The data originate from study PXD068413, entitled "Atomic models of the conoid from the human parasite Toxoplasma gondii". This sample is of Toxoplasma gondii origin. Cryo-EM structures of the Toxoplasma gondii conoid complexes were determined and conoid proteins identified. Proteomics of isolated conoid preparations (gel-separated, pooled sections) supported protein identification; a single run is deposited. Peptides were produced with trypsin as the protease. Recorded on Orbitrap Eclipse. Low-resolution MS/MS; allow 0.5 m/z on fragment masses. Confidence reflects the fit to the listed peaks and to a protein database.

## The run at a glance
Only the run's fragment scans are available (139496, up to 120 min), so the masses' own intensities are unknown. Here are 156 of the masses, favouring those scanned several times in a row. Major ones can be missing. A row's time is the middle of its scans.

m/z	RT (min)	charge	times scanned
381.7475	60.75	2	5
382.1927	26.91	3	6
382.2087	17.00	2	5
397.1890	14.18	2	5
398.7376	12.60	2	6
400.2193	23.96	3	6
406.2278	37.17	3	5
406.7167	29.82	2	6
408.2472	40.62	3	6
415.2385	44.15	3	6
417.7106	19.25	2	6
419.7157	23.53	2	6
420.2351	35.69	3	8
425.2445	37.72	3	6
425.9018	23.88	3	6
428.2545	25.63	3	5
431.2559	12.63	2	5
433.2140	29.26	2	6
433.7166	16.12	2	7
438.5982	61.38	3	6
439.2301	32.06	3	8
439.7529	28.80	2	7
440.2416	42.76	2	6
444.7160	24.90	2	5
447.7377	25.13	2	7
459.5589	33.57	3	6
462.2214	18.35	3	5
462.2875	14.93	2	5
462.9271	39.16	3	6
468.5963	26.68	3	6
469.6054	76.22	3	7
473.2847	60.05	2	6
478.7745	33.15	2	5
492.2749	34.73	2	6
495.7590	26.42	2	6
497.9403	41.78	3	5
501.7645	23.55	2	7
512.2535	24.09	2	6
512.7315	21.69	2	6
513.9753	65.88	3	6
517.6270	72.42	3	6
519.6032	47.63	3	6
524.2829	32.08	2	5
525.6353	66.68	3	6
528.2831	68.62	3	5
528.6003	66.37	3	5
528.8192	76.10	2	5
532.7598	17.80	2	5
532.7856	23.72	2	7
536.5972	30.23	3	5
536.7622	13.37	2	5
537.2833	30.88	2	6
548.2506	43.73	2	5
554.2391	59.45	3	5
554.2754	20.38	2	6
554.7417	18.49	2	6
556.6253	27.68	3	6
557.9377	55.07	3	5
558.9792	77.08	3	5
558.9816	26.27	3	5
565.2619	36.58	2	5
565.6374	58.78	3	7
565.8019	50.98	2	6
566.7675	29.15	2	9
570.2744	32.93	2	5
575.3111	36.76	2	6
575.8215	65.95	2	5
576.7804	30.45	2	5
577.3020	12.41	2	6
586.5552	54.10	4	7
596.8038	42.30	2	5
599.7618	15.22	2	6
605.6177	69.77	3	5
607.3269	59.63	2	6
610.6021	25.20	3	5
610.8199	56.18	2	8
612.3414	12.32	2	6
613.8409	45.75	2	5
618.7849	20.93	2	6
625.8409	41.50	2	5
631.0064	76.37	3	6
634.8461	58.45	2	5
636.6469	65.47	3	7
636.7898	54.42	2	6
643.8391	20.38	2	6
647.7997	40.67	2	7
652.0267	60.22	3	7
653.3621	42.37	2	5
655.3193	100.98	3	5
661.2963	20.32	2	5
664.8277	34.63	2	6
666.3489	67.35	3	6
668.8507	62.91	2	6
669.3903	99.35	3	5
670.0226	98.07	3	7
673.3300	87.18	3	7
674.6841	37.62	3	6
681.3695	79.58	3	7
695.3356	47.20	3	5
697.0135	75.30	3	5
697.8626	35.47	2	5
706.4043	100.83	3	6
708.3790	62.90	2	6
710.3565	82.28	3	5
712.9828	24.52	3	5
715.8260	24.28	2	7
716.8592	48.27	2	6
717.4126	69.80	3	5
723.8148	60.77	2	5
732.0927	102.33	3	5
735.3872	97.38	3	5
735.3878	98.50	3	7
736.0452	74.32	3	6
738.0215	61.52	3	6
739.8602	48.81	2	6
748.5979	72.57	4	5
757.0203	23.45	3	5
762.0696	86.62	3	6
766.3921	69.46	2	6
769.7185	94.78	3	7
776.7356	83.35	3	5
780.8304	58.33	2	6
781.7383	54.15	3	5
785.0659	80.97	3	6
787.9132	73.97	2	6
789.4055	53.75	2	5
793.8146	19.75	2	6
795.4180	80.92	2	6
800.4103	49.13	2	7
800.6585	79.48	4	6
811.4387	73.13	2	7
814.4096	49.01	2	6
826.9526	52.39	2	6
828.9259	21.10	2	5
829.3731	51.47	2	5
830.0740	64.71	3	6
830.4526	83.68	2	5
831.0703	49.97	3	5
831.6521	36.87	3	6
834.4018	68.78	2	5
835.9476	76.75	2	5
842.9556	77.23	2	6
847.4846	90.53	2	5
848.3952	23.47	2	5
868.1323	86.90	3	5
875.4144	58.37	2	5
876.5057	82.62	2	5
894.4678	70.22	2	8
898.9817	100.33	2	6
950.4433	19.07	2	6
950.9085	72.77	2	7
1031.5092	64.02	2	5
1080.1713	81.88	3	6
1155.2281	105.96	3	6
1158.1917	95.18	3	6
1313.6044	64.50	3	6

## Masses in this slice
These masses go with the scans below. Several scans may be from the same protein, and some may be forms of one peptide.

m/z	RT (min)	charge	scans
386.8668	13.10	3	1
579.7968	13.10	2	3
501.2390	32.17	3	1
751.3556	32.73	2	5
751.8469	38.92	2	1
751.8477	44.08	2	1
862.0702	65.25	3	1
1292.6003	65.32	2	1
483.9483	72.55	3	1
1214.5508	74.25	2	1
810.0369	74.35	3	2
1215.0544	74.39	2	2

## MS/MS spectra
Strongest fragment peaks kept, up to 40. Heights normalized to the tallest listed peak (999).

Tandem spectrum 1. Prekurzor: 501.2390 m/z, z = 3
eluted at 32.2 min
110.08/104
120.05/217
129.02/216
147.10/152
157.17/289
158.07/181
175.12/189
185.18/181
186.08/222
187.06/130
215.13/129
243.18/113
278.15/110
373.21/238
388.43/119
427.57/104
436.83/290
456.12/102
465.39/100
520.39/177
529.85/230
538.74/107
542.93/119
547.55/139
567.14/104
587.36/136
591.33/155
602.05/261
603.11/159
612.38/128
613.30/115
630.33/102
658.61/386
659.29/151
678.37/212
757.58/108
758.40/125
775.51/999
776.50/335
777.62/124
Peptide matches: {"NADAGGSGPPSAFPTR": 0.99}
Peak labels:
- F immonium, 120.05
- y1, 175.12
- b2, 186.08
- y3, 373.21
- y7^2, 388.43
- y8^2, 436.83
- y9^2, 465.39
- y4, 520.39
- y5, 591.33
- b8, 630.33
- y14^2, 658.61
- y6, 678.37
- y7-NH3, 758.40
- y7, 775.51
- y7 isotope, 776.50

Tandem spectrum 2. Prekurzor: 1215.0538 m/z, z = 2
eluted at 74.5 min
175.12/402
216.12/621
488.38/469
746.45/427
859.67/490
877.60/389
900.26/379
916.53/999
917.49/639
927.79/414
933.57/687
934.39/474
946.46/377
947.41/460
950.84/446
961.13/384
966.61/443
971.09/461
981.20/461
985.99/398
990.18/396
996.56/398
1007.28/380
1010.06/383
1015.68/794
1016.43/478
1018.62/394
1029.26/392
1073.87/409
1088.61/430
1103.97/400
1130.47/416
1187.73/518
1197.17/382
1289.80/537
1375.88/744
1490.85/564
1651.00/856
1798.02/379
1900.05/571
Peptide matches: {"SQSQVTFC[Carbamidomethyl]DSTGDVGLEEELAR isolated at M+1": 0.99}
Peak labels:
- y1, 175.12
- b2, 216.12
- y4, 488.38
- y6, 746.45
- y7, 859.67
- y8, 916.53
- y8 isotope, 917.49
- y9, 1015.68
- y10, 1130.47
- y11, 1187.73
- y13, 1375.88
- y14, 1490.85
- y15, 1651.00
- y16, 1798.02

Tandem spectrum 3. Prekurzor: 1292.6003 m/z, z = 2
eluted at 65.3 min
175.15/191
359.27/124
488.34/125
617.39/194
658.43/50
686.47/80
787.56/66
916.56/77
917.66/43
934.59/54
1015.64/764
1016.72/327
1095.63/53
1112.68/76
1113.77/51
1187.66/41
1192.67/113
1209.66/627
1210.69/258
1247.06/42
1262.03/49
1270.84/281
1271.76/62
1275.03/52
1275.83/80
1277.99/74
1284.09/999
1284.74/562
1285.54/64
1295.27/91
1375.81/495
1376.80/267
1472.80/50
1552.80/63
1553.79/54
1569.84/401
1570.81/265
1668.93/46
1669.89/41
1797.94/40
Peptide matches: {"RSQSQVTFC[Carbamidomethyl]DSTGDVGLEEELAR": 0.99}
Peak labels:
- y1, 175.15
- y3, 359.27
- y4, 488.34
- y5, 617.39
- a6, 658.43
- b6, 686.47
- b7, 787.56
- b8, 934.59
- y9, 1015.64
- y9 isotope, 1016.72
- y10-H2O, 1112.68
- y10-H2O isotope, 1113.77
- y11, 1187.66
- b10-NH3, 1192.67
- b10, 1209.66
- b10 isotope, 1210.69
- y12-H2O, 1270.84
- prec-H2O^2, 1284.09
- y13, 1375.81
- y13 isotope, 1376.80
- y14-H2O, 1472.80
- b14-NH3, 1552.80
- b14-NH3 isotope, 1553.79
- b14, 1569.84
- b14 isotope, 1570.81
- b15, 1668.93
- b15 isotope, 1669.89
- y16, 1797.94

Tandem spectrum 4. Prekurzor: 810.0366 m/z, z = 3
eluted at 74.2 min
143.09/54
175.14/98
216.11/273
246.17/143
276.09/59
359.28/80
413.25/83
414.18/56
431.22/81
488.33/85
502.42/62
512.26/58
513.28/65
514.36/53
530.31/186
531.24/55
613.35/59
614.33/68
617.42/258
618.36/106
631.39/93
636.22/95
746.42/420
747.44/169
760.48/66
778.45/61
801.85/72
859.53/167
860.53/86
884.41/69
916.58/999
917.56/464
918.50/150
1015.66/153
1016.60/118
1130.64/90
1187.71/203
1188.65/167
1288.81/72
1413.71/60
Against scan 3, this peptide measures about 156.10 Da lighter. Recurring here: scan 3's y1, y3, y4, y5, y9 and y11. Shifted by that mass: scan 3's b6 to 530.31 (b5 here), b7 to 631.39 (b6 here), b8 to 778.45 (b7 here), b14 to 1413.71 (b13 here).
Peptide matches: {"SQSQVTFC[Carbamidomethyl]DSTGDVGLEEELAR": 0.99}
Peak labels:
- y1, 175.14
- b2, 216.11
- y2, 246.17
- y3, 359.28
- b4-H2O, 413.25
- b4, 431.22
- y4, 488.33
- a5, 502.42
- b5-H2O, 512.26
- b5-NH3, 513.28
- b5, 530.31
- b5 isotope, 531.24
- b6-H2O, 613.35
- b6-NH3, 614.33
- y5, 617.42
- y5 isotope, 618.36
- b6, 631.39
- y6, 746.42
- y6 isotope, 747.44
- b7-H2O, 760.48
- b7, 778.45
- y7, 859.53
- y7 isotope, 860.53
- y8, 916.58
- y8 isotope, 917.56
- y9, 1015.66
- y9 isotope, 1016.60
- y10, 1130.64
- y11, 1187.71
- y11 isotope, 1188.65
- y12, 1288.81
- b13, 1413.71

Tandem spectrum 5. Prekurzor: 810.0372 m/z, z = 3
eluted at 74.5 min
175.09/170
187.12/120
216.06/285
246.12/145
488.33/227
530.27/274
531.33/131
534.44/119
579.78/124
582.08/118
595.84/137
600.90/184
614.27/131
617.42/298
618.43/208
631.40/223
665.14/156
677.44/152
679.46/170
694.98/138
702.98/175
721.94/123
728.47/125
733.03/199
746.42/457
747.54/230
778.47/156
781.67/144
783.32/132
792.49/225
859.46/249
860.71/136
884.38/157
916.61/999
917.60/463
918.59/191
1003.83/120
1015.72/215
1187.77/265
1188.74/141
The same precursor as scan 4 and at about the same time. The peaks in common include scan 4's y2, y4, y5, y6, y7, y8, y9 and y11.
Peptide matches: {"SQSQVTFC[Carbamidomethyl]DSTGDVGLEEELAR": 0.99}
Peak labels:
- y1, 175.09
- b2, 216.06
- y2, 246.12
- y4, 488.33
- b5, 530.27
- b5 isotope, 531.33
- b6-NH3, 614.27
- y5, 617.42
- b6, 631.40
- y13-H2O^2, 679.46
- y6-H2O, 728.47
- y6, 746.42
- y6 isotope, 747.54
- b7, 778.47
- y7, 859.46
- y8, 916.61
- y8 isotope, 917.60
- y9, 1015.72
- y11, 1187.77
- y11 isotope, 1188.74

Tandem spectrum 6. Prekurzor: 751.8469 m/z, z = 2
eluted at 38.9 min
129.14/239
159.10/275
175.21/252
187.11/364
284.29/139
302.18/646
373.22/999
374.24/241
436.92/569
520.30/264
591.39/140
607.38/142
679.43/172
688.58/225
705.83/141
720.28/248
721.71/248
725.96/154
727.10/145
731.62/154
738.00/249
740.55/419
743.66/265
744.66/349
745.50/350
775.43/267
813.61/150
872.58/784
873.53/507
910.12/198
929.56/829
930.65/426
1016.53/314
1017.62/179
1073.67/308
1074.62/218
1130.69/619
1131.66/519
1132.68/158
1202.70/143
Against scan 1, this peptide measures about 0.98 Da heavier. Shared peaks include scan 1's y1, y4, y5, y7 and y8^2.
Peptide matches: {"N[Deamidated]ADAGGSGPPSAFPTR": 0.98}
Peak labels:
- a2, 159.10
- y1, 175.21
- b2, 187.11
- b3-H2O, 284.29
- b3, 302.18
- b4 or y3, 373.22
- y8^2, 436.92
- y4, 520.30
- y5, 591.39
- y7, 775.43
- y8, 872.58
- y8 isotope, 873.53
- y9, 929.56
- y9 isotope, 930.65
- y10, 1016.53
- y10 isotope, 1017.62
- y11, 1073.67
- y11 isotope, 1074.62
- y12, 1130.69
- y12 isotope, 1131.66

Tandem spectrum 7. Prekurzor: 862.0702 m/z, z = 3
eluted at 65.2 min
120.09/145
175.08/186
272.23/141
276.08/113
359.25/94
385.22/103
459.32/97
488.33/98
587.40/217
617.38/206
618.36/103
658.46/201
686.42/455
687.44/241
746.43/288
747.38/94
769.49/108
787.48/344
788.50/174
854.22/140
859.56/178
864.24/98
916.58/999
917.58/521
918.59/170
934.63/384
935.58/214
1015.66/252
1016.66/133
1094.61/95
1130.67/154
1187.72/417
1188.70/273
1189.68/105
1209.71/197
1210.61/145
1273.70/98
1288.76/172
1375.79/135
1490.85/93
Same neutral mass as scan 3, at another charge and at about the same time. The peaks in common include scan 3's b10, y1, y3, y4, y5, y9, y11 and y13.
Peptide matches: {"RSQSQVTFC[Carbamidomethyl]DSTGDVGLEEELAR": 0.99}
Peak labels:
- F immonium, 120.09
- y1, 175.08
- y3, 359.25
- b4, 459.32
- y4, 488.33
- b5, 587.40
- y5, 617.38
- y5 isotope, 618.36
- a6, 658.46
- b6, 686.42
- b6 isotope, 687.44
- y6, 746.43
- y6 isotope, 747.38
- b7-H2O, 769.49
- b7, 787.48
- b7 isotope, 788.50
- y7, 859.56
- y8, 916.58
- y8 isotope, 917.58
- b8, 934.63
- b8 isotope, 935.58
- y9, 1015.66
- y9 isotope, 1016.66
- b9, 1094.61
- y10, 1130.67
- y11, 1187.72
- y11 isotope, 1188.70
- b10, 1209.71
- b10 isotope, 1210.61
- y12, 1288.76
- y13, 1375.79
- y14, 1490.85

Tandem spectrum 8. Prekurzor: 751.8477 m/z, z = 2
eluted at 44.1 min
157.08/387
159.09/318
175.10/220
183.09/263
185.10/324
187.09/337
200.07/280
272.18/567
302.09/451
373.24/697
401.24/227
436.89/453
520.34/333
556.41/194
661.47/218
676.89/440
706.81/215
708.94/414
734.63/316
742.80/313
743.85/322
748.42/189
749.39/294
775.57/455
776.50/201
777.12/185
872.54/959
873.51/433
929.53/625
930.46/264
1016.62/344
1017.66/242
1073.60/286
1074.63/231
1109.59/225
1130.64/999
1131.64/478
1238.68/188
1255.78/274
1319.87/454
The same precursor as scan 6, but 5 min later. Recurring here: that scan's y4, y7, y8, y8^2, y9, y10, y11 and y12.
Peptide matches: {"N[Deamidated]ADAGGSGPPSAFPTR": 0.98}
Peak labels:
- y1-H2O, 157.08
- a2, 159.09
- y1, 175.10
- b2, 187.09
- b3, 302.09
- y3 or b4, 373.24
- y8^2, 436.89
- y4, 520.34
- b7-H2O, 556.41
- y6-NH3, 661.47
- prec-H2O^2, 742.80
- y7, 775.57
- y7 isotope, 776.50
- y8, 872.54
- y8 isotope, 873.51
- y9, 929.53
- y9 isotope, 930.46
- y10, 1016.62
- y10 isotope, 1017.66
- y11, 1073.60
- y11 isotope, 1074.63
- y12, 1130.64
- y12 isotope, 1131.64

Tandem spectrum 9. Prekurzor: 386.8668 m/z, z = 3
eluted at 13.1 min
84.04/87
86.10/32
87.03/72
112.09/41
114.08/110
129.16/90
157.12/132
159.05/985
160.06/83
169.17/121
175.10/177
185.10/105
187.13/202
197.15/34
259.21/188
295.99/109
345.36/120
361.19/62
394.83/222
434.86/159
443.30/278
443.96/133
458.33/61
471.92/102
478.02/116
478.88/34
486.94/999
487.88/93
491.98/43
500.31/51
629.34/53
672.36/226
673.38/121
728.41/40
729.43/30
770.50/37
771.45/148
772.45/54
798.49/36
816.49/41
Peptide matches: {"SVSPVGDRGER": 0.99}
Peak labels:
- y1-H2O, 157.12
- a2, 159.05
- b2-H2O, 169.17
- y1, 175.10
- b2, 187.13
- y4^2, 259.21
- y8^3, 295.99
- y6^2, 345.36
- y3, 361.19
- y7^2, 394.83
- y8^2, 443.30
- y9^2, 486.94
- y4-NH3, 500.31
- b8, 798.49

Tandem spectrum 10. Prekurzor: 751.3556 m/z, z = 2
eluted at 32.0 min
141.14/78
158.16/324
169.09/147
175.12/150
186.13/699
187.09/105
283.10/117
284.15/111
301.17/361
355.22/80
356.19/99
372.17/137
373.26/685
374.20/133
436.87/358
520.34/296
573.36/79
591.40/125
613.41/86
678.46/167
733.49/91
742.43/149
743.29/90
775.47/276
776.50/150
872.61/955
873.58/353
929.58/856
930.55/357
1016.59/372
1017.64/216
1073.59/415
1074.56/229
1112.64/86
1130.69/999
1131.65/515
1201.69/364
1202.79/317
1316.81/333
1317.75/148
The same neutral mass as scan 1, at another charge and at about the same time. Shared peaks include scan 1's b2, y1, y3, y4, y5, y6, y7 and y8^2.
Peptide matches: {"NADAGGSGPPSAFPTR": 0.99}
Peak labels:
- a2, 158.16
- b2-NH3, 169.09
- y1, 175.12
- b2, 186.13
- b3-H2O, 283.10
- b3, 301.17
- b4-NH3, 355.22
- y3-NH3, 356.19
- b4, 372.17
- y3, 373.26
- y3 isotope, 374.20
- y8^2, 436.87
- y4, 520.34
- y5, 591.40
- y6, 678.46
- prec-H2O^2, 742.43
- y7, 775.47
- y7 isotope, 776.50
- y8, 872.61
- y8 isotope, 873.58
- y9, 929.58
- y9 isotope, 930.55
- y10, 1016.59
- y10 isotope, 1017.64
- y11, 1073.59
- y11 isotope, 1074.56
- y12-H2O, 1112.64
- y12, 1130.69
- y12 isotope, 1131.65
- y13, 1201.69
- y13 isotope, 1202.79
- y14, 1316.81
- y14 isotope, 1317.75

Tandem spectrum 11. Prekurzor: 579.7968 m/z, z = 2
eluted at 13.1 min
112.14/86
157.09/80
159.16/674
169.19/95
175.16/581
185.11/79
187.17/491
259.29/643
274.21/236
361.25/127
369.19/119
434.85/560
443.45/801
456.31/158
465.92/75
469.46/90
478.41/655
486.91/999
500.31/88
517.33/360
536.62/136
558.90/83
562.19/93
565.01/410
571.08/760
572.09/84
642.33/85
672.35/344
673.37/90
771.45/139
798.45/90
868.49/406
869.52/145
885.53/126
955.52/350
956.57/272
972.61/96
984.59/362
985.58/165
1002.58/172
Same neutral mass as scan 9, at another charge and at about the same time. Shared peaks include that scan's b2, b8, y1, y3, y8^2 and y9^2.
Peptide matches: {"SVSPVGDRGER": 0.99}
Peak labels:
- y1-H2O, 157.09
- a2, 159.16
- b2-H2O, 169.19
- y1, 175.16
- b2, 187.17
- b3, 274.21
- y3, 361.25
- y8^2, 443.45
- y9^2, 486.91
- y4-NH3, 500.31
- y4, 517.33
- y10^2, 536.62
- prec-H2O^2, 571.08
- b7, 642.33
- y7-NH3, 771.45
- b8, 798.45
- y8, 885.53
- y9, 972.61
- b10, 984.59
- b10 isotope, 985.58

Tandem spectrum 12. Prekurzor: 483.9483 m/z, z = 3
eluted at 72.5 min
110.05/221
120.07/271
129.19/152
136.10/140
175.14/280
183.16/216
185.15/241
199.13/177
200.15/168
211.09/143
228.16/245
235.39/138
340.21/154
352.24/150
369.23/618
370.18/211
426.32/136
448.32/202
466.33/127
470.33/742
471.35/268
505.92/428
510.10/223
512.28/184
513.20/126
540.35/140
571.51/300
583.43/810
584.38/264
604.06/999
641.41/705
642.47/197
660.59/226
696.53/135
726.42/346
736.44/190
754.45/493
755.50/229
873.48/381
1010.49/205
Peptide matches: {"TPIEAEIIITPPR": 0.99}
Peak labels:
- y1, 175.14
- y3^2, 185.15
- b2, 199.13
- y3-NH3, 352.24
- y3, 369.23
- y3 isotope, 370.18
- y4, 470.33
- y4 isotope, 471.35
- b5, 512.28
- y5, 583.43
- y5 isotope, 584.38
- b6, 641.41
- b6 isotope, 642.47
- y6, 696.53
- b7-H2O, 736.44
- b7, 754.45
- b7 isotope, 755.50

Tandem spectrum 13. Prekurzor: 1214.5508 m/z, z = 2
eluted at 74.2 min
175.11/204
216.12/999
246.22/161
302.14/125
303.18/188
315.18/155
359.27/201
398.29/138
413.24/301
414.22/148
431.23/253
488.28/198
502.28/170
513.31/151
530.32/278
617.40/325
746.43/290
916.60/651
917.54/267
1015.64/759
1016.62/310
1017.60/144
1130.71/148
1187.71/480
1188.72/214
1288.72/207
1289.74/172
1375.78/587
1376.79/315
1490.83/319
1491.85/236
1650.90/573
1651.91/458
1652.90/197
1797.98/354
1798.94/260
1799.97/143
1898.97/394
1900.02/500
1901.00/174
Same neutral mass as scan 4, in a different charge state and at about the same time. The peaks in common include scan 4's y4, y5, y6, y8, y9, y10, y11 and y12.
Peptide matches: {"SQSQVTFC[Carbamidomethyl]DSTGDVGLEEELAR": 0.99}
Peak labels:
- y1, 175.11
- b2, 216.12
- y2, 246.22
- b3, 303.18
- y3, 359.27
- b4-H2O, 413.24
- b4, 431.23
- y4, 488.28
- a5, 502.28
- b5-NH3, 513.31
- b5, 530.32
- y5, 617.40
- y6, 746.43
- y8, 916.60
- y8 isotope, 917.54
- y9, 1015.64
- y9 isotope, 1016.62
- y10, 1130.71
- y11, 1187.71
- y11 isotope, 1188.72
- y12, 1288.72
- y12 isotope, 1289.74
- y13, 1375.78
- y13 isotope, 1376.79
- y14, 1490.83
- y14 isotope, 1491.85
- y15, 1650.90
- y15 isotope, 1651.91
- y16, 1797.98
- y16 isotope, 1798.94
- y17, 1898.97
- y17 isotope, 1900.02

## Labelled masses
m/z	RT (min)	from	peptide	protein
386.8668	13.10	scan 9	SVSPVGDRGER	Uncharacterized protein (A0A125YRH1)
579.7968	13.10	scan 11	SVSPVGDRGER	Uncharacterized protein (A0A125YRH1)
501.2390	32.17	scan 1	NADAGGSGPPSAFPTR	Uncharacterized protein (A0A125YRH1)
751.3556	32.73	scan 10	NADAGGSGPPSAFPTR	Uncharacterized protein (A0A125YRH1)
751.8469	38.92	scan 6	N[Deamidated]ADAGGSGPPSAFPTR	Uncharacterized protein (A0A125YRH1)
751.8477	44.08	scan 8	N[Deamidated]ADAGGSGPPSAFPTR	Uncharacterized protein (A0A125YRH1)
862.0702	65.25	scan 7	RSQSQVTFC[Carbamidomethyl]DSTGDVGLEEELAR	Uncharacterized protein (A0A125YRH1)
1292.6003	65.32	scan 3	RSQSQVTFC[Carbamidomethyl]DSTGDVGLEEELAR	Uncharacterized protein (A0A125YRH1)
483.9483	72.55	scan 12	TPIEAEIIITPPR	Uncharacterized protein (A0A125YRH1)
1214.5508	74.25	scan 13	SQSQVTFC[Carbamidomethyl]DSTGDVGLEEELAR	Uncharacterized protein (A0A125YRH1)
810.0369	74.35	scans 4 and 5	SQSQVTFC[Carbamidomethyl]DSTGDVGLEEELAR	Uncharacterized protein (A0A125YRH1)
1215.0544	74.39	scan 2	SQSQVTFC[Carbamidomethyl]DSTGDVGLEEELAR isolated at M+1	Uncharacterized protein (A0A125YRH1)

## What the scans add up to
- Scans 1, 2, 3, 4, 5, 6, 7, 8, 9, 10, 11, 12 and 13: 5 peptides of Uncharacterized protein (TGME49_320030, A0A125YRH1). These scans cover residues 591-603, 615-625 and 643-681 of its 752 residues.